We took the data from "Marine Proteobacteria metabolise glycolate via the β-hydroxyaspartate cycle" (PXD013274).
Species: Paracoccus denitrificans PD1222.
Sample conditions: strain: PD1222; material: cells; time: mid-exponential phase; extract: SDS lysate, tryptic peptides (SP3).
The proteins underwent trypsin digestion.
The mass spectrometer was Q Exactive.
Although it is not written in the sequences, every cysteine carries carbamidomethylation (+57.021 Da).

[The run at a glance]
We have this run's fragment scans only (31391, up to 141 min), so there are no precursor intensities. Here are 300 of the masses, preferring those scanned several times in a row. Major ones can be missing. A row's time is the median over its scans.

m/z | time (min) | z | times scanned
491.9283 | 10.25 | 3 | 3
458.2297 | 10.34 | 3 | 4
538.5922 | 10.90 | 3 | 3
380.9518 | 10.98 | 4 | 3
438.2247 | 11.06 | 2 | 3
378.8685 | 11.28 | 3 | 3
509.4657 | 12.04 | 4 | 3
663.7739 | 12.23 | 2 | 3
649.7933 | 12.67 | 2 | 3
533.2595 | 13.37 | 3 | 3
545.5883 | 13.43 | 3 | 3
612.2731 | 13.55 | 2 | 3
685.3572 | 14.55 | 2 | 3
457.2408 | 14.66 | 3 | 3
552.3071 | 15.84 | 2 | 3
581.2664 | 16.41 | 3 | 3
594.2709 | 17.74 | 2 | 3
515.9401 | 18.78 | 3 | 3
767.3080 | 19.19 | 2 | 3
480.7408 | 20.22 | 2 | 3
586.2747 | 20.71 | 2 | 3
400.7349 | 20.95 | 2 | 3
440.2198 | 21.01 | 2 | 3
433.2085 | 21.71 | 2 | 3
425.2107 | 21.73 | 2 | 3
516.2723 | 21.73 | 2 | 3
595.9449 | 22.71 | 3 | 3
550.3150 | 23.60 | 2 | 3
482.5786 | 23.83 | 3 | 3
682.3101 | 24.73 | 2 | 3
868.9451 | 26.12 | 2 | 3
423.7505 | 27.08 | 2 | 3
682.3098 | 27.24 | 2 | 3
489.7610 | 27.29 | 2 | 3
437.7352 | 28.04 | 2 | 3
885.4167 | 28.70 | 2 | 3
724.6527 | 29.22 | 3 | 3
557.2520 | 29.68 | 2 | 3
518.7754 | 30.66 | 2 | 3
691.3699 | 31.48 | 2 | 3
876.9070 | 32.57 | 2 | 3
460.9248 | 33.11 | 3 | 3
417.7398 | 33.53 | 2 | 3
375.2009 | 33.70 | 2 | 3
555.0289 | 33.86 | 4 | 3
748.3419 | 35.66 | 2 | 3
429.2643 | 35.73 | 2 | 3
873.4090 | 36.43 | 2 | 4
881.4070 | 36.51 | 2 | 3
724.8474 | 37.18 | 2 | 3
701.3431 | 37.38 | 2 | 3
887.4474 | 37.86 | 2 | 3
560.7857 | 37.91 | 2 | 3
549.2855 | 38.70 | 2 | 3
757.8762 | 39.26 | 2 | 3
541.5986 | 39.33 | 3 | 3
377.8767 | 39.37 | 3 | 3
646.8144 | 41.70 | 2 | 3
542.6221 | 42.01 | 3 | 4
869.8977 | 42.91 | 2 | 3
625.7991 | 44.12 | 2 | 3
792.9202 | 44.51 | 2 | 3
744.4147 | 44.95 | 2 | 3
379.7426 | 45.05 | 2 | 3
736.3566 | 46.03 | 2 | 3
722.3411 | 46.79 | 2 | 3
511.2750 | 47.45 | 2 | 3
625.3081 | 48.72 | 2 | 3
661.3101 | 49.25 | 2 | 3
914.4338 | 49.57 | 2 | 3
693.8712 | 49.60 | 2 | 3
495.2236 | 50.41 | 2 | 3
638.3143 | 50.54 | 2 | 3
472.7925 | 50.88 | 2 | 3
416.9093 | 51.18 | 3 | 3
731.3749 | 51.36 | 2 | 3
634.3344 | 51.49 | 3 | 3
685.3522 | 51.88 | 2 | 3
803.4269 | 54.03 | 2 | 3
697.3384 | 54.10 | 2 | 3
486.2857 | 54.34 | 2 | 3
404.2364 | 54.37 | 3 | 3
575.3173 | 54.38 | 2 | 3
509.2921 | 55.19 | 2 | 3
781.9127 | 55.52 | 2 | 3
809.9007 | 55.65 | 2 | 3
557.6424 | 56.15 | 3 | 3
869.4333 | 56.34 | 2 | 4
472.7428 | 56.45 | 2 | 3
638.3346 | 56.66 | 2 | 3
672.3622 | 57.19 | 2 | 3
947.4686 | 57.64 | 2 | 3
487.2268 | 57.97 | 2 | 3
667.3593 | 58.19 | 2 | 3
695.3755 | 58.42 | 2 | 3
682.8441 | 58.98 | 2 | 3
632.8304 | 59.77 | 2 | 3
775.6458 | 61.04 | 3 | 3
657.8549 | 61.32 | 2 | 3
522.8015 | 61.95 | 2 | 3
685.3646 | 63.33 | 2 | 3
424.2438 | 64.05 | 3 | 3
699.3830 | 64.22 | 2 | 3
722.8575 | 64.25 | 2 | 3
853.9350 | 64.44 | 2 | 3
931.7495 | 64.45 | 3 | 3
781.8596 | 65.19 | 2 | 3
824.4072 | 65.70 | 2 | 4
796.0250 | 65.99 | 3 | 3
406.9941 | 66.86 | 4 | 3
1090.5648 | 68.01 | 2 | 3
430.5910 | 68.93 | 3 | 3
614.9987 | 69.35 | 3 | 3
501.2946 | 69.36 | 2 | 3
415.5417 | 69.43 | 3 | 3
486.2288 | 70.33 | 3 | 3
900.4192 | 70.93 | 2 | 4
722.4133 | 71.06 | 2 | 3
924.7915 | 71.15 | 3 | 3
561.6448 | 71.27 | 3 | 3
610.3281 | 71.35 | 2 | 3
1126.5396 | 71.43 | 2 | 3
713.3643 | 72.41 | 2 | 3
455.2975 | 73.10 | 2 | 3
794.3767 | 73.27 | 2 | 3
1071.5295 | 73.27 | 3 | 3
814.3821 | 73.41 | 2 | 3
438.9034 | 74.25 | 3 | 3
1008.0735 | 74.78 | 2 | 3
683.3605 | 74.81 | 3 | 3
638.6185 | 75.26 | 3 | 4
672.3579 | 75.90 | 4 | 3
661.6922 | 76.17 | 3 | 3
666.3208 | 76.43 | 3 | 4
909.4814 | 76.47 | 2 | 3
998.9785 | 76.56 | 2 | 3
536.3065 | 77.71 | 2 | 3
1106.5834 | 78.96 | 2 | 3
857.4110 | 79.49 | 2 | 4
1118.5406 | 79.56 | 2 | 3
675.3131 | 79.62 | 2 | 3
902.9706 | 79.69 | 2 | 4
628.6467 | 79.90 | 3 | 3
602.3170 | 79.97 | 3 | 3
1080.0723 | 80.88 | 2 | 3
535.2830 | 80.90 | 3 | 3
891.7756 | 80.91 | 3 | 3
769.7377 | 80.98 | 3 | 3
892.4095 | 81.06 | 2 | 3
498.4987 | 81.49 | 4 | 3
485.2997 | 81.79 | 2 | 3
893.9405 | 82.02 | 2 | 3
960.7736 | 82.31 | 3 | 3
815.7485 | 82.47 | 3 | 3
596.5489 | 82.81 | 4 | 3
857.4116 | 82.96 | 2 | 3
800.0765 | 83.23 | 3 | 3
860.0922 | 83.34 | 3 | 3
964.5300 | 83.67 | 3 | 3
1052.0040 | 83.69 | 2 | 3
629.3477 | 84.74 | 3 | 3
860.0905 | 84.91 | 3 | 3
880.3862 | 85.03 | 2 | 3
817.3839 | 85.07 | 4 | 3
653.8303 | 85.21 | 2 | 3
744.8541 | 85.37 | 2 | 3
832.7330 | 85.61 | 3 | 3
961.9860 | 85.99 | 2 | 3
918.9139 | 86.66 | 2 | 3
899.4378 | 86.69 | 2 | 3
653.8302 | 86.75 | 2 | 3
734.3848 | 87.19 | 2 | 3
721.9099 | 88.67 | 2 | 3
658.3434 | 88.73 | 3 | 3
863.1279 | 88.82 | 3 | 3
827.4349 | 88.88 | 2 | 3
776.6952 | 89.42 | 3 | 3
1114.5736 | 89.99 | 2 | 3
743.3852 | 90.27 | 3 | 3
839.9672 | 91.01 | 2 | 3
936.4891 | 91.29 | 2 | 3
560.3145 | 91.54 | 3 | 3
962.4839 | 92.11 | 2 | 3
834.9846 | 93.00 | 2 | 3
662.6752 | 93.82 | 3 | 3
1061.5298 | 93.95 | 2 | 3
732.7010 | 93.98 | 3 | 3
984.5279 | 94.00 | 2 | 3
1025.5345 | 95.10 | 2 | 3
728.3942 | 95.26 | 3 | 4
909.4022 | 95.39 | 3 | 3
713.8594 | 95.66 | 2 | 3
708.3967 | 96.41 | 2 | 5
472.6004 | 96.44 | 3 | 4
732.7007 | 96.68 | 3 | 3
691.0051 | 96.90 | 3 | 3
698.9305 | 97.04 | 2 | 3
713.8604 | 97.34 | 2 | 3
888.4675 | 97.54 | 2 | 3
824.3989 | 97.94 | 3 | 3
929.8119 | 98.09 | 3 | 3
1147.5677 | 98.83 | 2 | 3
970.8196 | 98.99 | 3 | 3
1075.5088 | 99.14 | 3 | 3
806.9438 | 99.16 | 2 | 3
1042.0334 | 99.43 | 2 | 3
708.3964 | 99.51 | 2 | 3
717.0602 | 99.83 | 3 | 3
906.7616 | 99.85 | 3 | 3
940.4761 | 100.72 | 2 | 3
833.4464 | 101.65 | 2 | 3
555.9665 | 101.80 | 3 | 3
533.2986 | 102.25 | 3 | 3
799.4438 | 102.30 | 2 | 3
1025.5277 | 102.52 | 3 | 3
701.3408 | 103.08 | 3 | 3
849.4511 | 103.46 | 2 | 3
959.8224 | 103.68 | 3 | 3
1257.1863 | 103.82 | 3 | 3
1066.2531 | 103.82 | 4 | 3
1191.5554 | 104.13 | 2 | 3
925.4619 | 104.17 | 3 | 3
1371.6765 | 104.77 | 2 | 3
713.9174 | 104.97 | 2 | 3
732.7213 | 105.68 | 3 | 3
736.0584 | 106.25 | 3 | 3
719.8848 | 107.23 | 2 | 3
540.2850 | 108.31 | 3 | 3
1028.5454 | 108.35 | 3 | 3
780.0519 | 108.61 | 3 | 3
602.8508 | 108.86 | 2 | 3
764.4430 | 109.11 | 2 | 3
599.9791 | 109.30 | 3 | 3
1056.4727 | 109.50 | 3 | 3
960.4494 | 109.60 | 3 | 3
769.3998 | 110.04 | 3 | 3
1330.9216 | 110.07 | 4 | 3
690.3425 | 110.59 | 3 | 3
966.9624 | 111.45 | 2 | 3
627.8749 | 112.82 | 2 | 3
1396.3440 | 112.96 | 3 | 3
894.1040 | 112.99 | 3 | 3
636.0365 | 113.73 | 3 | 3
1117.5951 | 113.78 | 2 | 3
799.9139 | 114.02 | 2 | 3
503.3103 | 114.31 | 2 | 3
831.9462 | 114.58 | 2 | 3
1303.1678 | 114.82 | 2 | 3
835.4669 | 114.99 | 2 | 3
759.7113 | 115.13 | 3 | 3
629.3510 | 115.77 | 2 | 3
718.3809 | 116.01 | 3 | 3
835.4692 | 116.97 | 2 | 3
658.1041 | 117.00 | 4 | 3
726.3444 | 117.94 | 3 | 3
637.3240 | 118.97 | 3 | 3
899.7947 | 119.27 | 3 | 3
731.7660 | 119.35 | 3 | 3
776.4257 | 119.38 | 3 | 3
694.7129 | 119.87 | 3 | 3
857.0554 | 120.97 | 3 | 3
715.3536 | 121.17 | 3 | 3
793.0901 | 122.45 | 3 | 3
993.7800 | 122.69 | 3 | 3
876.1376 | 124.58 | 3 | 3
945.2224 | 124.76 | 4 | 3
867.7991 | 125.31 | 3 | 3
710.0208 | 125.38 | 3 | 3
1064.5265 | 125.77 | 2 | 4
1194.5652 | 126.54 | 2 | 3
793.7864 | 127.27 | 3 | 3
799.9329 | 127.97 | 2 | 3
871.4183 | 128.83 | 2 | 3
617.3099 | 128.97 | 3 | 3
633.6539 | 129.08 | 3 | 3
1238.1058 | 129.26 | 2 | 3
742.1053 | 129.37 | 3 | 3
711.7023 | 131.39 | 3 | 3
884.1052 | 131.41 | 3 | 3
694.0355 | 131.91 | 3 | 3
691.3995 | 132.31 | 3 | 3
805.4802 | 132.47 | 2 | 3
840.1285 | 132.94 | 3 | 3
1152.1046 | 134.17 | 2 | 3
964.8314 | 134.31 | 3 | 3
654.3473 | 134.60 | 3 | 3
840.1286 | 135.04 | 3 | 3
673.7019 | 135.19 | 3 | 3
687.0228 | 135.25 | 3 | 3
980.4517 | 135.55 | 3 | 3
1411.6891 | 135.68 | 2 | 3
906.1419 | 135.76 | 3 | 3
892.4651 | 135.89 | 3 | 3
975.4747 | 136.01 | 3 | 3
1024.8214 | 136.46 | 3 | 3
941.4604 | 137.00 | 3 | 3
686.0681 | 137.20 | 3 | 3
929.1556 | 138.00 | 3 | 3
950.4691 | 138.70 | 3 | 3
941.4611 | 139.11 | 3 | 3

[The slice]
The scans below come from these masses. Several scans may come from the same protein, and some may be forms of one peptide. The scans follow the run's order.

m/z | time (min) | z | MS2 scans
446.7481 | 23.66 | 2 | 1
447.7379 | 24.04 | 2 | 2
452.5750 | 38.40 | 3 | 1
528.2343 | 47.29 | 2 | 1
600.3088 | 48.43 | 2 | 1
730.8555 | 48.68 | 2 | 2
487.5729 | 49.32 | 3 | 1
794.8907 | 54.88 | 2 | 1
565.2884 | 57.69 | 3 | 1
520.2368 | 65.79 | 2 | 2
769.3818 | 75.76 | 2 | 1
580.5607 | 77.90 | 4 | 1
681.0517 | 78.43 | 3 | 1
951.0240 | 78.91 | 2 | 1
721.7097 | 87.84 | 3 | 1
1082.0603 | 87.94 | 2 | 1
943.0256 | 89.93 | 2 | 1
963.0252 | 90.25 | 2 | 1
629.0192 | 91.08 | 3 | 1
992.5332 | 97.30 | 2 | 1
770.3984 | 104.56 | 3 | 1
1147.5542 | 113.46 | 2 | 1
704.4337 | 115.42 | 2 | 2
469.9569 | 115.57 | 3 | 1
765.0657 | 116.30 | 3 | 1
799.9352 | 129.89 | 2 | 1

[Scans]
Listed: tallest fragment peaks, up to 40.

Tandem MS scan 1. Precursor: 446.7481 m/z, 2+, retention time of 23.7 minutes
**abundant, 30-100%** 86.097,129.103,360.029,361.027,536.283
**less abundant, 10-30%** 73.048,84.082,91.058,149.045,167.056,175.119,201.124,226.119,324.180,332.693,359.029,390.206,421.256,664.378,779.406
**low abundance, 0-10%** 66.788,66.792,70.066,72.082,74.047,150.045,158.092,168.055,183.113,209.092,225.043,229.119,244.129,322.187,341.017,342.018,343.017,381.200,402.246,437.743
Interpreted peaks: 175.119 (y1 +R), 322.187 (y2 +F), 421.256 (y3 +V), 536.283 (y4 +D), 664.378 (y5 +K), 332.693 (y5^2+), 779.406 (y6 +D), 390.206 (y6^2+), 229.119 (b2 +LD), 158.092 (y1-17), 324.180 (y5-17^2+), 381.200 (y6-18^2+), 201.124 (a2), 437.743 (p-18^2+), 244.129 (internal DK), 72.082 (imm(V)), 84.082 (imm(K-17)), 86.097 (imm(L/I))
Peptide call: LDKDVFR (0.99)
From: Phosphoribosylaminoimidazole-succinocarboxamide synthase (purC, A1B601)

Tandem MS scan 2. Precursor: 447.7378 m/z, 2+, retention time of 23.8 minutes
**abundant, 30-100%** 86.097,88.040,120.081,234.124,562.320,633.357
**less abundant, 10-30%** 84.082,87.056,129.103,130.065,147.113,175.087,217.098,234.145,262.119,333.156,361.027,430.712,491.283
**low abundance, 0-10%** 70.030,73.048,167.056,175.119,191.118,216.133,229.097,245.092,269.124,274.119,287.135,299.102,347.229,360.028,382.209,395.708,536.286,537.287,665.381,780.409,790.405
Interpreted peaks: 147.113 (y1 +K), 234.145 (y2 +S), 347.229 (y3 +I), 491.283 (y5 +GS), 562.320 (y6 +A), 633.357 (y7 +A), 262.119 (b2 +NF), 333.156 (b3 +A), 129.103 (y1-18), 216.133 (y2-18), 245.092 (b2-17), 87.056 (a1), 234.124 (a2), 287.135 (internal AAGS), 84.082 (imm(K-17)), 86.097 (imm(L/I)), 120.081 (imm(F))
Peptide call: NFAAGSISK (0.65) / NFAAGSLSK (0.35)
From: Phosphoribosylaminoimidazole-succinocarboxamide synthase (purC, A1B601)

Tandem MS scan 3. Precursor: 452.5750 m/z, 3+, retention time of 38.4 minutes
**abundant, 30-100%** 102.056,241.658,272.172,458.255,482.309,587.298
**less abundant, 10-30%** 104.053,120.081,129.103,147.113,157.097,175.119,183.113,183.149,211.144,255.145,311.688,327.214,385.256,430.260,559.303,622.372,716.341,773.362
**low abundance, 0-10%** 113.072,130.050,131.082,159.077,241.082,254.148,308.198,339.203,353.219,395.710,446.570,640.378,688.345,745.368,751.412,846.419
Interpreted peaks: 175.119 (y1 +R), 272.172 (y2 +P), 385.256 (y3 +L), 482.309 (y4 +P), 241.658 (y4^2+), 640.378 (y6 +GT), 327.214 (b3 +RLG), 458.255 (b4 +M), 587.298 (b5 +E), 716.341 (b6 +E), 773.362 (b7 +G), 255.145 (y2-17), 622.372 (y6-18), 311.688 (y6-18^2+), 751.412 (y7-18), 430.260 (a4), 559.303 (a5), 688.345 (a6), 745.368 (a7), 446.570 (p-18^3+), 131.082 (internal GT-28), 159.077 (internal GT), 183.149 (internal PL-28), 211.144 (internal PL), 308.198 (internal PLP), 102.056 (imm(E)), 104.053 (imm(M))
Peptide call: RLGMEEGTPLPR (0.99)
From: Phosphoribosylaminoimidazole-succinocarboxamide synthase (purC, A1B601)

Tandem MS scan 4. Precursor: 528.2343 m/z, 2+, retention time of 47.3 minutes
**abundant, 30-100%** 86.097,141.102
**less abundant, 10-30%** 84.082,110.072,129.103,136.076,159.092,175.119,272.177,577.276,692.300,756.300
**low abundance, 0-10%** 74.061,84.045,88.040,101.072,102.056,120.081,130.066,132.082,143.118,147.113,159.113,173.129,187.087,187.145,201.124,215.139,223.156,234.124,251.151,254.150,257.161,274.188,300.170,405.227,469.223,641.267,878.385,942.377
Interpreted peaks: 175.119 (y1 +R), 469.223 (y3 +FM(ox)), 641.267 (y5 +GD), 756.300 (y6 +D), 942.377 (y7 +W), 300.170 (b2 +IW), 405.227 (y3-64), 577.276 (y5-64), 692.300 (y6-64), 878.385 (y7-64), 272.177 (a2), 86.097 (imm(L/I)), 88.040 (imm(D)), 120.081 (imm(F)), 159.092 (imm(W))
Peptide call: IWDGDFM(ox)R (0.99)
From: Phosphoribosylaminoimidazole-succinocarboxamide synthase (purC, A1B601)

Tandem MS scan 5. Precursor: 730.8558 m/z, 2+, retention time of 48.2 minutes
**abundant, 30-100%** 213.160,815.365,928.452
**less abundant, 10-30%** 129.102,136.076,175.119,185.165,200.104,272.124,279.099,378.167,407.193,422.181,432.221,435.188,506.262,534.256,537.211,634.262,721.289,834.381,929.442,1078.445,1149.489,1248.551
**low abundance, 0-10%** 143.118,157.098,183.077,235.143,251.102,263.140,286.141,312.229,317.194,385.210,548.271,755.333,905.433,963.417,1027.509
Interpreted peaks: 175.119 (y1 +R), 422.181 (y3 +SC), 537.211 (y4 +D), 634.262 (y5 +P), 721.289 (y6 +S), 834.381 (y7 +I), 963.417 (y8 +E), 1078.445 (y9 +D), 1149.489 (y10 +A), 1248.551 (y11 +V), 213.160 (b2 +LV), 312.229 (b3 +V), 185.165 (a2), 286.141 (internal VAD), 385.210 (internal VVAD)
Peptide call: LVVADEISPDSCR (0.99)
From: Phosphoribosylaminoimidazole-succinocarboxamide synthase (purC, A1B601)
Likely co-fragmented peptide: GVDYVIPGNDDAAR (2+), giving 157.098 (b2), 272.124 (b3), 317.194 (y3), 432.221 (y4), 435.188 (b4), 534.256 (b5), 815.365 (y8), 928.452 (y9)

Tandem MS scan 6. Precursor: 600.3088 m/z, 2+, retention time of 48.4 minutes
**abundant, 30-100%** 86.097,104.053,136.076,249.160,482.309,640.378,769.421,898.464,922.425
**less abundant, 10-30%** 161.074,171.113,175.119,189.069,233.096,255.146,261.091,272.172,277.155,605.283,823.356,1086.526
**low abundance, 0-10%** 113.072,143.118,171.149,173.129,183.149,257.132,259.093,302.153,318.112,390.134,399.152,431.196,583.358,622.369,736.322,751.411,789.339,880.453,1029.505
Against scan 3, this peptide measures about 156.10 Da lighter. Shared peaks include scan 3's y1, y2, y4 and y6. Shifted by that mass: scan 3's b3 to 171.113 (b2 here), b4 to 302.153 (b3 here), b5 to 431.196 (b4 here).
Interpreted peaks: 175.119 (y1 +R), 272.172 (y2 +P), 482.309 (y4 +PL), 583.358 (y5 +T), 640.378 (y6 +G), 769.421 (y7 +E), 898.464 (y8 +E), 1029.505 (y9 +M), 1086.526 (y10 +G), 171.113 (b2 +LG), 302.153 (b3 +M), 431.196 (b4 +E), 255.146 (y2-17), 622.369 (y6-18), 751.411 (y7-18), 880.453 (y8-18), 143.118 (a2), 161.074 (internal GM-28), 189.069 (internal GM), 233.096 (internal ME-28), 259.093 (internal EE), 261.091 (internal ME), 318.112 (internal GME), 390.134 (internal MEE), 86.097 (imm(L/I)), 104.053 (imm(M))
Peptide call: LGMEEGTPLPR (0.99)
From: Phosphoribosylaminoimidazole-succinocarboxamide synthase (purC, A1B601)

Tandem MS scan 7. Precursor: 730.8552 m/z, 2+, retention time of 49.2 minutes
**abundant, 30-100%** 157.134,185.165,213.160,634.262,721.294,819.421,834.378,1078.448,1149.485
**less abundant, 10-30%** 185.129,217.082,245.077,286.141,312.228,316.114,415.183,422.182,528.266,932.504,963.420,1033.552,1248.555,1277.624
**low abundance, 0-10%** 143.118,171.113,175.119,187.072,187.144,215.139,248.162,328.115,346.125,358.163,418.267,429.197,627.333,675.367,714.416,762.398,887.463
The same precursor as scan 5. The peaks in common include that scan's y3, y5, y6, y7, y8, y9, y10 and y11.
Interpreted peaks: 175.119 (y1 +R), 422.182 (y3 +SC), 634.262 (y5 +PD), 721.294 (y6 +S), 834.378 (y7 +I), 963.420 (y8 +E), 1078.448 (y9 +D), 1149.485 (y10 +A), 1248.555 (y11 +V), 213.160 (b2 +LV), 312.228 (b3 +V), 627.333 (b6 +ADE), 185.165 (a2), 143.118 (internal VA-28), 171.113 (internal VA), 187.072 (internal AD), 217.082 (internal DE-28), 245.077 (internal DE), 286.141 (internal VAD), 316.114 (internal ADE), 358.163 (internal DEI), 415.183 (internal VADE)
Peptide call: LVVADEISPDSCR (0.99)
From: Phosphoribosylaminoimidazole-succinocarboxamide synthase (purC, A1B601)
Likely co-fragmented peptide: ALDETLGSGAEGLTK (2+), giving 185.129 (b2), 248.162 (y2), 418.267 (y4), 429.197 (b4), 675.367 (y7), 762.398 (y8), 819.421 (y9), 932.504 (y10), 1033.552 (y11), 1277.624 (y13)

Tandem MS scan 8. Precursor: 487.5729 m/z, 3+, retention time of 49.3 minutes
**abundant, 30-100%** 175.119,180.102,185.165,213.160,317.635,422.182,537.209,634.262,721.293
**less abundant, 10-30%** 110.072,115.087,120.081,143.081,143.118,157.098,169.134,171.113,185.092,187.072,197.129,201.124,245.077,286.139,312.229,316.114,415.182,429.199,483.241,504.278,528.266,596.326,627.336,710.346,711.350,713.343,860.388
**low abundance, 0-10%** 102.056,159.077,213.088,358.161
The same neutral mass as scan 5, at another charge. Shared peaks include scan 5's b2, b3, y1, y3, y4, y5 and y6.
Interpreted peaks: 175.119 (y1 +R), 422.182 (y3 +SC), 537.209 (y4 +D), 634.262 (y5 +P), 317.635 (y5^2+), 721.293 (y6 +S), 213.160 (b2 +LV), 312.229 (b3 +V), 627.336 (b6 +ADE), 185.165 (a2), 143.118 (internal VA-28), 157.098 (internal SP-28), 159.077 (internal AD-28), 171.113 (internal VA), 185.092 (internal SP), 187.072 (internal AD), 201.124 (internal IS), 213.088 (internal PD), 245.077 (internal DE), 286.139 (internal VAD), 316.114 (internal ADE), 358.161 (internal DEI), 415.182 (internal VADE), 429.199 (internal ADEI), 102.056 (imm(E))
Peptide call: LVVADEISPDSCR (0.99)
From: Phosphoribosylaminoimidazole-succinocarboxamide synthase (purC, A1B601)

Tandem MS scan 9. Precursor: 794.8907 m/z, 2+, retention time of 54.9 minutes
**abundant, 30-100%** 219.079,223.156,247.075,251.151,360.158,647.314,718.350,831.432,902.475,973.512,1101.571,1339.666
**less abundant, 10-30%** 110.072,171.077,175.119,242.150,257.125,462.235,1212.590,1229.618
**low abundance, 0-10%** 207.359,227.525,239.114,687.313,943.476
Interpreted peaks: 175.119 (y1 +R), 462.235 (y4 +SAE), 647.314 (y6 +GQ), 718.350 (y7 +A), 831.432 (y8 +I), 902.475 (y9 +A), 973.512 (y10 +A), 1101.571 (y11 +Q), 1229.618 (y12 +Q), 247.075 (b2 +DM), 360.158 (b3 +L), 687.313 (b6 +QQA), 1212.590 (y12-17), 219.079 (a2), 242.150 (internal LQ), 257.125 (internal QQ)
Peptide call: DMLQQAAIAGQSAER (0.99)
From: Type I secretion system ATPase (Pden_2036, A1B3N4)

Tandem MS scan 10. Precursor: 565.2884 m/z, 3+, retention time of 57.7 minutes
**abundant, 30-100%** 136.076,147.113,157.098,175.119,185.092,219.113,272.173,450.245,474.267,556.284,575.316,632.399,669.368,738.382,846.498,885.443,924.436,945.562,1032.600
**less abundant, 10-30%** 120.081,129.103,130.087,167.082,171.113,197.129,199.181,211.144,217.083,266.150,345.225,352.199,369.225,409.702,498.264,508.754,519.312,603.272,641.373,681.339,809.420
Interpreted peaks: 175.119 (y1 +R), 345.225 (y3 +VA), 474.267 (y4 +E), 575.316 (y5 +T), 738.382 (y6 +Y), 809.420 (y7 +A), 924.436 (y8 +D), 556.284 (b5), 669.368 (b6 +L), 885.443 (b8 +TD), 641.373 (a6), 171.113 (internal LG), 217.083 (internal TD), 136.076 (imm(Y))
Peptide call: RDLGNLTDAYTEVAR (0.99)
From: Phosphoribosylaminoimidazole-succinocarboxamide synthase (purC, A1B601)

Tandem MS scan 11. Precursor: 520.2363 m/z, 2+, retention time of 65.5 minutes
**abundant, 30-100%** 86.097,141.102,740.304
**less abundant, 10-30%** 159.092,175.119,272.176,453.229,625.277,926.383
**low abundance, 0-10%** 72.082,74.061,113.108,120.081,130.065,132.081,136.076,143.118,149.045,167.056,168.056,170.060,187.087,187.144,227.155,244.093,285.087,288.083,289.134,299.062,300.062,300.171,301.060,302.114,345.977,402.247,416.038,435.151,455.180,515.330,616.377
Compared with scan 4, this peptide measures about 16.00 Da lighter. Recurring here: scan 4's b2 and y1. Moved by the same mass: that scan's y3 to 453.229, y5 to 625.277, y6 to 740.304, y7 to 926.383.
Interpreted peaks: 175.119 (y1 +R), 453.229 (y3 +FM), 625.277 (y5 +GD), 740.304 (y6 +D), 926.383 (y7 +W), 300.171 (b2 +IW), 289.134 (y2-17), 455.180 (y7-17^2+), 272.176 (a2), 288.083 (internal DGD), 302.114 (internal WD), 435.151 (internal DGDF), 86.097 (imm(L/I)), 120.081 (imm(F)), 159.092 (imm(W))
Peptide call: IWDGDFMR (0.99)
From: Phosphoribosylaminoimidazole-succinocarboxamide synthase (purC, A1B601)
Likely co-fragmented peptide: AGDIQESAGITILNR (3+), giving 244.093 (b3), 402.247 (y3), 515.330 (y4), 616.377 (y5)

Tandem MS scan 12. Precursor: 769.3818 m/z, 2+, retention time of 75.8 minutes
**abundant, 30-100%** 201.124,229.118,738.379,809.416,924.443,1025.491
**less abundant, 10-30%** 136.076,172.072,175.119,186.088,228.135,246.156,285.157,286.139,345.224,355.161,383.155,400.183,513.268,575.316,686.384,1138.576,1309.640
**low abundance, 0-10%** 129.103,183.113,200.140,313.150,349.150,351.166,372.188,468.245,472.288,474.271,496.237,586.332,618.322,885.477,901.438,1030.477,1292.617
Compared with scan 10, this peptide measures about 156.09 Da lighter. Shared peaks include scan 10's y1, y3, y4, y5, y6, y7 and y8. Moved by the same mass: scan 10's b5 to 400.183 (b4 here), b6 to 513.268 (b5 here).
Interpreted peaks: 175.119 (y1 +R), 246.156 (y2 +A), 345.224 (y3 +V), 474.271 (y4 +E), 575.316 (y5 +T), 738.379 (y6 +Y), 809.416 (y7 +A), 924.443 (y8 +D), 1025.491 (y9 +T), 1138.576 (y10 +L), 1309.640 (y12 +GN), 229.118 (b2 +DL), 286.139 (b3 +G), 400.183 (b4 +N), 513.268 (b5 +L), 383.155 (b4-17), 496.237 (b5-17), 201.124 (a2), 372.188 (a4), 172.072 (internal GN), 200.140 (internal NL-28), 228.135 (internal NL), 285.157 (internal LGN), 136.076 (imm(Y))
Peptide call: DLGNLTDAYTEVAR (0.99)
From: Phosphoribosylaminoimidazole-succinocarboxamide synthase (purC, A1B601)

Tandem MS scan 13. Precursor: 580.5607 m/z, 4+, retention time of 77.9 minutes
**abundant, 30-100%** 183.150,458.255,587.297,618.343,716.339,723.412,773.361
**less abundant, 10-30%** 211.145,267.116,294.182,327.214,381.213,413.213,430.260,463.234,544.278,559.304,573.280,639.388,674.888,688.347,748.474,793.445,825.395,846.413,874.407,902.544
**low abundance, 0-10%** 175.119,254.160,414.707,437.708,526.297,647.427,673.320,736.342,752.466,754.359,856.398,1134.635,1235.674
Compared with scan 3, this peptide measures about 963.51 Da heavier. The peaks in common include that scan's b3, b4, b5, b6 and b7. Moved by the same mass, divided by the ion's charge: that scan's y2 to 1235.674 (y10 here), y4^2+ to 723.412 (y12^2+ here).
Interpreted peaks: 294.182 (y2 +FK), 381.213 (y3 +S), 544.278 (y4 +Y), 673.320 (y5 +E), 1235.674 (y10), 618.343 (y10^2+), 674.888 (y11^2+ +L), 723.412 (y12^2+ +P), 327.214 (b3 +RLG), 458.255 (b4 +M), 587.297 (b5 +E), 716.339 (b6 +E), 773.361 (b7 +G), 874.407 (b8 +T), 437.708 (b8^2+), 793.445 (y14-18^2+), 856.398 (b8-18), 430.260 (a4), 559.304 (a5), 688.347 (a6), 846.413 (a8), 183.150 (internal PL-28), 211.145 (internal PL), 254.160 (internal PR)
Peptide call: RLGMEEGTPLPRPIVEYSFK (0.99)
From: Phosphoribosylaminoimidazole-succinocarboxamide synthase (purC, A1B601)

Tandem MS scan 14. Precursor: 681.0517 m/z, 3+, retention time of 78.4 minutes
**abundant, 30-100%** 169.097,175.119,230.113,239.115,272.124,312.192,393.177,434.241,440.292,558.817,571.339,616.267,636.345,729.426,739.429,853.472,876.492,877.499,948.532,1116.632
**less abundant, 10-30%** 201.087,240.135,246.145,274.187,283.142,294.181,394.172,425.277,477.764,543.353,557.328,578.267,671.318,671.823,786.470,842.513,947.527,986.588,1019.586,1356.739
Interpreted peaks: 246.145 (y2 +IN), 557.328 (y5 +PTL), 786.470 (y7 +TK), 986.588 (y9 +SL), 440.292 (b4), 571.339 (b5 +M), 739.429 (b7 +PA), 853.472 (b8 +N), 477.764 (b9^2+ +T), 1356.739 (b13), 283.142 (internal PAN), 294.181 (internal PTL-18), 312.192 (internal PTL), 425.277 (internal PTLI)
Peptide call: RLGLMPANTTSLTKPTLIN (0.99)
From: Phosphoribosylaminoimidazole-succinocarboxamide synthase (purC, A1B601)

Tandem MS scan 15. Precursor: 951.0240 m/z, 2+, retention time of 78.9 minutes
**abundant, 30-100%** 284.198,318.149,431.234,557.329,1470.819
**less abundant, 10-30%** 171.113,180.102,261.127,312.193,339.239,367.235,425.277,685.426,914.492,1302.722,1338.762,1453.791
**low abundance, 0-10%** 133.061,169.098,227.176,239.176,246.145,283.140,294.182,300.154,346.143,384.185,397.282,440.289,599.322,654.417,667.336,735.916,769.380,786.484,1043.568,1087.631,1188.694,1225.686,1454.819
Compared with scan 14, the neutral mass is about 140.10 Da lighter. The peaks in common include that scan's y2 and y5. Moved by the same mass: that scan's b5 to 431.234 (b4 here), b7 to 599.322 (b6 here).
Interpreted peaks: 133.061 (y1 +N), 246.145 (y2 +I), 557.329 (y5 +PTL), 685.426 (y6 +K), 1087.631 (y10), 1188.694 (y11 +T), 1302.722 (y12 +N), 1470.819 (y14 +PA), 735.916 (y14^2+), 171.113 (b2 +LG), 284.198 (b3 +L), 431.234 (b4 +M(ox)), 599.322 (b6 +PA), 1453.791 (y14-17), 367.235 (b4-64), 169.098 (internal PA), 227.176 (internal LI), 261.127 (internal LM(ox)), 283.140 (internal PAN), 294.182 (internal PTL-18), 312.193 (internal PTL), 318.149 (internal GLM(ox)), 384.185 (internal PANT), 425.277 (internal PTLI), 440.289 (internal LTKP)
Peptide call: LGLM(ox)PANTTSLTKPTLIN (0.99)
From: Phosphoribosylaminoimidazole-succinocarboxamide synthase (purC, A1B601)

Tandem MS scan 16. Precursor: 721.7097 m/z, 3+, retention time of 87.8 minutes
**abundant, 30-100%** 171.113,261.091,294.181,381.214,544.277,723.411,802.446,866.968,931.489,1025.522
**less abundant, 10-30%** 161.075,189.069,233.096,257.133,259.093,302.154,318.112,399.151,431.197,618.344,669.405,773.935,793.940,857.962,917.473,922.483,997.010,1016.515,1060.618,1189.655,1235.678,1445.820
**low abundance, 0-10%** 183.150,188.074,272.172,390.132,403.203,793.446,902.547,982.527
Relative to scan 13, the neutral mass is about 156.11 Da lighter. Recurring here: scan 13's y2, y3, y4, y10, y10^2+ and y12^2+. Moved by the same mass: scan 13's b3 to 171.113 (b2 here), b4 to 302.154 (b3 here), b5 to 431.197 (b4 here).
Interpreted peaks: 294.181 (y2 +FK), 381.214 (y3 +S), 544.277 (y4 +Y), 982.527 (y8), 1235.678 (y10 +PR), 618.344 (y10^2+), 1445.820 (y12 +PL), 723.411 (y12^2+), 773.935 (y13^2+ +T), 802.446 (y14^2+ +G), 866.968 (y15^2+ +E), 931.489 (y16^2+ +E), 997.010 (y17^2+ +M), 1025.522 (y18^2+ +G), 171.113 (b2 +LG), 302.154 (b3 +M), 431.197 (b4 +E), 793.446 (y14-18^2+), 793.940 (y14-17^2+), 857.962 (y15-18^2+), 922.483 (y16-18^2+), 1016.515 (y18-18^2+), 403.203 (a4), 161.075 (internal GM-28), 189.069 (internal GM), 233.096 (internal ME-28), 259.093 (internal EE), 261.091 (internal ME), 318.112 (internal GME), 390.132 (internal MEE)
Peptide call: LGMEEGTPLPRPIVEYSFK (0.99)
From: Phosphoribosylaminoimidazole-succinocarboxamide synthase (purC, A1B601)

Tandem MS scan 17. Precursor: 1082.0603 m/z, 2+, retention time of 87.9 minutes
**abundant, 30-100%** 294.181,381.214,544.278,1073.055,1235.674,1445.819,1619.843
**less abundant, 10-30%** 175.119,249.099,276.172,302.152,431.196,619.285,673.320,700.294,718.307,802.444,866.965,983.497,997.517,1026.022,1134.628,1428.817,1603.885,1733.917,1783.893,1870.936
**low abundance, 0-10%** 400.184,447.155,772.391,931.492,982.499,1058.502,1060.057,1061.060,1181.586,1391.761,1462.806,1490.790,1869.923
The same neutral mass as scan 16, at another charge and at about the same time. Shared peaks include scan 16's y2, y3, y4, y10, y12, y14^2+, y15^2+ and y16^2+.
Interpreted peaks: 294.181 (y2 +FK), 381.214 (y3 +S), 544.278 (y4 +Y), 673.320 (y5 +E), 772.391 (y6 +V), 1235.674 (y10), 1445.819 (y12 +PL), 1603.885 (y14 +GT), 802.444 (y14^2+), 866.965 (y15^2+ +E), 931.492 (y16^2+ +E), 302.152 (b3 +LGM), 431.196 (b4 +E), 718.307 (b7 +EGT), 1181.586 (b11), 1490.790 (b14 +PIV), 1619.843 (b15 +E), 1869.923 (b17 +YS), 276.172 (y2-18), 700.294 (b7-18), 1462.806 (a14), 1073.055 (p-18^2+), 447.155 (internal GMEE)
Peptide call: LGMEEGTPLPRPIVEYSFK (0.99)
From: Phosphoribosylaminoimidazole-succinocarboxamide synthase (purC, A1B601)

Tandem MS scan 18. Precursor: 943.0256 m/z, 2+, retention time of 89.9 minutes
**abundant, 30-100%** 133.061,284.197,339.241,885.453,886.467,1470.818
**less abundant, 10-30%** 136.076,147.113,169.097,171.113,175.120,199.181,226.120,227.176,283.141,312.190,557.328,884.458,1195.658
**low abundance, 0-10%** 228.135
Relative to scan 15, this peptide measures about 16.00 Da lighter. Shared peaks include scan 15's b2, b3, y1, y5 and y14.
Interpreted peaks: 133.061 (y1 +N), 557.328 (y5), 1470.818 (y14), 171.113 (b2 +LG), 284.197 (b3 +L), 228.135 (y2-18), 169.097 (internal PA), 199.181 (internal LI-28), 227.176 (internal LI), 283.141 (internal PAN), 312.190 (internal PTL)
Peptide call: LGLMPANTTSLTKPTLIN (0.90)
From: Phosphoribosylaminoimidazole-succinocarboxamide synthase (purC, A1B601)

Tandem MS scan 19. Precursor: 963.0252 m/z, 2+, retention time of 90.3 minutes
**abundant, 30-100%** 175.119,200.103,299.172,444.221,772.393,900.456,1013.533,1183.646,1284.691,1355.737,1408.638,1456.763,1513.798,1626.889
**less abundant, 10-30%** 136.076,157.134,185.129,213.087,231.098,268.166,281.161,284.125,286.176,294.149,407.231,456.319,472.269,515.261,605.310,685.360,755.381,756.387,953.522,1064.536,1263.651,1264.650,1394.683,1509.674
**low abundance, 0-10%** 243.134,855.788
Interpreted peaks: 175.119 (y1 +R), 444.221 (y4 +PGD), 515.261 (y5 +A), 685.360 (y7 +GL), 772.393 (y8 +S), 900.456 (y9 +Q), 1013.533 (y10 +L), 1183.646 (y12 +GL), 1284.691 (y13 +T), 1355.737 (y14 +A), 1456.763 (y15 +T), 1513.798 (y16 +G), 1626.889 (y17 +L), 200.103 (b2 +QA), 299.172 (b3 +V), 281.161 (b3-18), 157.134 (internal LA-28), 185.129 (internal LA)
Peptide call: QAVLGTATGLLQSGLAPGDR (0.99)
From: AMP-dependent synthetase and ligase (Pden_0953, A1B0M0)

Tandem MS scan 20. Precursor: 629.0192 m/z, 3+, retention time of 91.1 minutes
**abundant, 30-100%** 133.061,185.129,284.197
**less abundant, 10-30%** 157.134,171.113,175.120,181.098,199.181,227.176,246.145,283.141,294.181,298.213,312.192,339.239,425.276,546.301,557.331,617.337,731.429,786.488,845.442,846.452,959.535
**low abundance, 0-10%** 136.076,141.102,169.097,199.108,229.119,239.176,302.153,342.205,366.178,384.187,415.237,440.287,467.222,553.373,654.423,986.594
The same neutral mass as scan 18, in a different charge state. The peaks in common include that scan's b2, b3, y1 and y5.
Interpreted peaks: 133.061 (y1 +N), 246.145 (y2 +I), 557.331 (y5 +PTL), 986.594 (y9), 171.113 (b2 +LG), 284.197 (b3 +L), 415.237 (b4 +M), 229.119 (y2-17), 342.205 (y3-17), 283.141 (internal PAN), 294.181 (internal PTL-18), 302.153 (internal GLM), 312.192 (internal PTL), 384.187 (internal PANT), 425.276 (internal PTLI), 440.287 (internal LTKP)
Peptide call: LGLMPANTTSLTKPTLIN (0.90)
From: Phosphoribosylaminoimidazole-succinocarboxamide synthase (purC, A1B601)

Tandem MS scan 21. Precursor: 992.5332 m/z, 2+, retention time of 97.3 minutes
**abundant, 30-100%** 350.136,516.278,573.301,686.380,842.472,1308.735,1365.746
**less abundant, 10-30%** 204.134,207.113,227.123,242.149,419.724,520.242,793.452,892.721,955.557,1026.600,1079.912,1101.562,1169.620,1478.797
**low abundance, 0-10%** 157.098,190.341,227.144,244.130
Interpreted peaks: 204.134 (y2 +GK), 516.278 (y6), 573.301 (y7 +G), 686.380 (y8 +I), 842.472 (y10 +GV), 955.557 (y11 +L), 1026.600 (y12 +A), 1308.735 (y15 +PGQ), 1365.746 (y16 +G), 157.098 (b2 +GV), 244.130 (b3 +S), 242.149 (internal ALG), 350.136 (internal SFD)
Peptide call: GVSFDLGPGQALGVIGPSGAGK (0.99)
From: Type I secretion system ATPase (Pden_2036, A1B3N4)

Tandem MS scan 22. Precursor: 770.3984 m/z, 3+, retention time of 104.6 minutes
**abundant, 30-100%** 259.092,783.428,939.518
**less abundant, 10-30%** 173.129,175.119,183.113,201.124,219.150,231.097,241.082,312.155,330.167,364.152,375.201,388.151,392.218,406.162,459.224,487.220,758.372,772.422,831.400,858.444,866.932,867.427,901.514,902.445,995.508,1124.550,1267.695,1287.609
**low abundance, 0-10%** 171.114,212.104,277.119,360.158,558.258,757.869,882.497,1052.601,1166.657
Interpreted peaks: 175.119 (y1 +R), 783.428 (y6), 392.218 (y6^2+), 882.497 (y7 +V), 939.518 (y8 +G), 1052.601 (y9 +I), 1267.695 (y11 +TN), 201.124 (b2 +LS), 330.167 (b3 +E), 183.113 (b2-18), 312.155 (b3-18), 459.224 (b4-18), 173.129 (a2), 171.114 (internal GL), 212.104 (internal PN), 277.119 (internal EF), 364.152 (internal SEF)
Peptide call: LSEFFM(ox)TGLTNIGVPNHFIR (0.90)
From: Phosphoribosylaminoimidazole-succinocarboxamide synthase (purC, A1B601)

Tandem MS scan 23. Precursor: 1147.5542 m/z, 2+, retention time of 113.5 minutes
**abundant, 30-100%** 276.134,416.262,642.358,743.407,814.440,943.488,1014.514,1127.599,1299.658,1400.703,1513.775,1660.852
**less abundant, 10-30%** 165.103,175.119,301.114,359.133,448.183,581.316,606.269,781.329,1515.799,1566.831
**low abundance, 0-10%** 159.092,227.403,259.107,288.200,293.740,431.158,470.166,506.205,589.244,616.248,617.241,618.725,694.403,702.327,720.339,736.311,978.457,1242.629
Interpreted peaks: 175.119 (y1 +R), 288.200 (y2 +I), 416.262 (y4 +GA), 642.358 (y6 +PE), 743.407 (y7 +T), 814.440 (y8 +A), 943.488 (y9 +E), 1014.514 (y10 +A), 1127.599 (y11 +L), 1242.629 (y12 +D), 1299.658 (y13 +G), 1400.703 (y14 +T), 1513.775 (y15 +L), 1660.852 (y16 +F), 276.134 (b2 +FQ), 448.183 (b4 +GD), 781.329 (b6 +WF), 259.107 (b2-17), 431.158 (b4-17), 616.248 (b5-18), 617.241 (b5-17), 301.114 (internal QGD), 359.133 (internal GDW), 506.205 (internal GDWF), 159.092 (imm(W))
Peptide call: FQGDWFLTGDLAEATPEGAIR (0.99)
From: AMP-dependent synthetase and ligase (Pden_0953, A1B0M0)

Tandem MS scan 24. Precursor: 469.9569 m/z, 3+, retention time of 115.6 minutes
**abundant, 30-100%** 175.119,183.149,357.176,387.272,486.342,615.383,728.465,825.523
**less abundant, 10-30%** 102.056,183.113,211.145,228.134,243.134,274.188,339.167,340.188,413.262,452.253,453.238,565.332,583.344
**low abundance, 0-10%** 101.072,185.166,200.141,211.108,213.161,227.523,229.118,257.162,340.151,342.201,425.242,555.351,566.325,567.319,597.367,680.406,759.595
Interpreted peaks: 175.119 (y1 +R), 274.188 (y2 +V), 387.272 (y3 +I), 486.342 (y4 +V), 615.383 (y5 +E), 728.465 (y6 +L), 825.523 (y7 +P), 413.262 (y7^2+), 228.134 (b2 +QV), 357.176 (b3 +E), 583.344 (b5 +II), 680.406 (b6 +P), 257.162 (y2-17), 597.367 (y5-18), 211.108 (b2-17), 339.167 (b3-18), 340.151 (b3-17), 452.253 (b4-18), 453.238 (b4-17), 565.332 (b5-18), 566.325 (b5-17), 101.072 (a1), 200.141 (a2), 555.351 (a5), 183.149 (internal IP-28), 185.166 (internal VI-28), 211.145 (internal IP), 213.161 (internal VI), 229.118 (internal VE), 243.134 (internal EI), 340.188 (internal PLE), 342.201 (internal VEI), 102.056 (imm(E))
Peptide call: QVEIIPLEVIVR (0.99)
From: Phosphoribosylaminoimidazole-succinocarboxamide synthase (purC, A1B601)

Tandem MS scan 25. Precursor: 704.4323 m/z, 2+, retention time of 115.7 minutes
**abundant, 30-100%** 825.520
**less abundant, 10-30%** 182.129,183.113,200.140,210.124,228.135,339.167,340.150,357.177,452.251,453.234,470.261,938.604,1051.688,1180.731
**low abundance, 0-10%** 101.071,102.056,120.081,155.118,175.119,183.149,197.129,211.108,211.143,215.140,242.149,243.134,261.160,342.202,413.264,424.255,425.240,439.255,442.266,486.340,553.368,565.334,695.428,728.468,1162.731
Same neutral mass as scan 24, in a different charge state and at about the same time. Recurring here: that scan's b2, b3, y1, y4, y6, y7 and y7^2+.
Interpreted peaks: 175.119 (y1 +R), 486.340 (y4 +VIV), 728.468 (y6 +LE), 825.520 (y7 +P), 413.264 (y7^2+), 938.604 (y8 +I), 1051.688 (y9 +I), 1180.731 (y10 +E), 228.135 (b2 +QV), 357.177 (b3 +E), 470.261 (b4 +I), 1162.731 (y10-18), 210.124 (b2-18), 211.108 (b2-17), 339.167 (b3-18), 340.150 (b3-17), 452.251 (b4-18), 453.234 (b4-17), 565.334 (b5-18), 101.071 (a1), 200.140 (a2), 442.266 (a4), 695.428 (p-18^2+), 183.149 (internal IP-28), 211.143 (internal IP), 215.140 (internal EI-28), 243.134 (internal EI), 342.202 (internal VEI), 439.255 (internal PLEV), 102.056 (imm(E))
Peptide call: QVEIIPLEVIVR (0.99)
From: Phosphoribosylaminoimidazole-succinocarboxamide synthase (purC, A1B601)

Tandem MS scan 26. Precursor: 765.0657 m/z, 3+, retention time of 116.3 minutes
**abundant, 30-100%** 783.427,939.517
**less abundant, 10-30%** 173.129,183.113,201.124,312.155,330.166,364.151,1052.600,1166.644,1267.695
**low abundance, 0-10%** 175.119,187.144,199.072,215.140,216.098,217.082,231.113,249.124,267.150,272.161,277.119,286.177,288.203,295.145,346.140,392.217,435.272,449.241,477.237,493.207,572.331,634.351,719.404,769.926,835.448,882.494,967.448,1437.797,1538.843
Relative to scan 22, this peptide measures about 16.00 Da lighter. Shared peaks include scan 22's b3, y1, y6, y6^2+, y7, y8, y9 and y11.
Interpreted peaks: 175.119 (y1 +R), 288.203 (y2 +I), 435.272 (y3 +F), 572.331 (y4 +H), 783.427 (y6 +PN), 392.217 (y6^2+), 882.494 (y7 +V), 939.517 (y8 +G), 1052.600 (y9 +I), 1166.644 (y10 +N), 1267.695 (y11 +T), 634.351 (y11^2+), 1437.797 (y13 +GL), 719.404 (y13^2+), 1538.843 (y14 +T), 769.926 (y14^2+), 835.448 (y15^2+ +M), 201.124 (b2 +LS), 330.166 (b3 +E), 477.237 (b4 +F), 183.113 (b2-18), 312.155 (b3-18), 173.129 (a2), 449.241 (a4), 187.144 (internal LT-28), 199.072 (internal SE-18), 215.140 (internal LT), 216.098 (internal TN), 217.082 (internal SE), 249.124 (internal EF-28), 267.150 (internal FF-28), 272.161 (internal TGL), 277.119 (internal EF), 295.145 (internal FF), 346.140 (internal SEF-18), 364.151 (internal SEF)
Peptide call: LSEFFMTGLTNIGVPNHFIR (0.99)
From: Phosphoribosylaminoimidazole-succinocarboxamide synthase (purC, A1B601)

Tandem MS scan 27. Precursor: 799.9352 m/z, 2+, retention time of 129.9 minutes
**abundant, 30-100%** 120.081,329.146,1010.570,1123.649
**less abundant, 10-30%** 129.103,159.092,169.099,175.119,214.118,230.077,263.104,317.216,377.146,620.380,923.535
Interpreted peaks: 317.216 (y3 +GIK), 620.380 (y6 +FGV), 923.535 (y9 +GVF), 1010.570 (y10 +S), 1123.649 (y11 +L), 214.118 (b2 +VN), 329.146 (b3 +D), 129.103 (y1-18), 230.077 (internal ND), 263.104 (internal DF), 377.146 (internal NDF), 120.081 (imm(F))
Peptide call: VNDFLSGVFFGVGIK (0.99)
From: Phosphoribosylaminoimidazole-succinocarboxamide synthase (purC, A1B601)

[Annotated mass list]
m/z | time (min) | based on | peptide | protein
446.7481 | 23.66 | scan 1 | LDKDVFR | purC
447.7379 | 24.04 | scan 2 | NFAAGSISK (I or L uncertain) | purC
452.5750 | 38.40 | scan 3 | RLGMEEGTPLPR | purC
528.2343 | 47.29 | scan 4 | IWDGDFM(ox)R | purC
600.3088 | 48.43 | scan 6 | LGMEEGTPLPR | purC
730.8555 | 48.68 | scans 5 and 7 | LVVADEISPDSCR | purC
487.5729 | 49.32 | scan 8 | LVVADEISPDSCR | purC
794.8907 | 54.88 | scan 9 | DMLQQAAIAGQSAER | Type I secretion system ATPase (A1B3N4)
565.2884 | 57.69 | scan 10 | RDLGNLTDAYTEVAR | purC
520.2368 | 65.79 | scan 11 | IWDGDFMR | purC
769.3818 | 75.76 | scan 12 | DLGNLTDAYTEVAR | purC
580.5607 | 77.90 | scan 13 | RLGMEEGTPLPRPIVEYSFK | purC
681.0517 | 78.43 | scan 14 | RLGLMPANTTSLTKPTLIN | purC
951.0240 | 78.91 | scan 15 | LGLM(ox)PANTTSLTKPTLIN | purC
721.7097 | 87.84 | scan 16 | LGMEEGTPLPRPIVEYSFK | purC
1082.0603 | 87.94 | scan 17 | LGMEEGTPLPRPIVEYSFK | purC
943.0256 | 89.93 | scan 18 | LGLMPANTTSLTKPTLIN | purC
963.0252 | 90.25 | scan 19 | QAVLGTATGLLQSGLAPGDR | AMP-dependent synthetase and ligase (A1B0M0)
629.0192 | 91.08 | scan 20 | LGLMPANTTSLTKPTLIN | purC
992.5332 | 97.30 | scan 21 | GVSFDLGPGQALGVIGPSGAGK | Type I secretion system ATPase (A1B3N4)
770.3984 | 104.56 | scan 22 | LSEFFM(ox)TGLTNIGVPNHFIR | purC
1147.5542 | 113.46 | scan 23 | FQGDWFLTGDLAEATPEGAIR | AMP-dependent synthetase and ligase (A1B0M0)
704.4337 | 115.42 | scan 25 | QVEIIPLEVIVR | purC
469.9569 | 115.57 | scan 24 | QVEIIPLEVIVR | purC
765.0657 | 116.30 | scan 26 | LSEFFMTGLTNIGVPNHFIR | purC
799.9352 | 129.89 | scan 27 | VNDFLSGVFFGVGIK | purC

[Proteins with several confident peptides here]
- Scans 1, 2, 3, 4, 5, 6, 7, 8, 10, 11, 12, 13, 14, 15, 16, 17, 18, 20, 22, 24, 25, 26 and 27: 15 peptides of Phosphoribosylaminoimidazole-succinocarboxamide synthase (purC, A1B601). These scans cover residues 54-73, 84-124, 159-173, 184-204 and 214-254 of its 254 residues.
- Scans 9 and 21: 2 peptides of Type I secretion system ATPase (Pden_2036, A1B3N4). These scans cover residues 185-199 and 354-375 of its 580 residues.
- Scans 19 and 23: 2 peptides of AMP-dependent synthetase and ligase (Pden_0953, A1B0M0). These scans cover residues 38-57 and 362-382 of its 487 residues.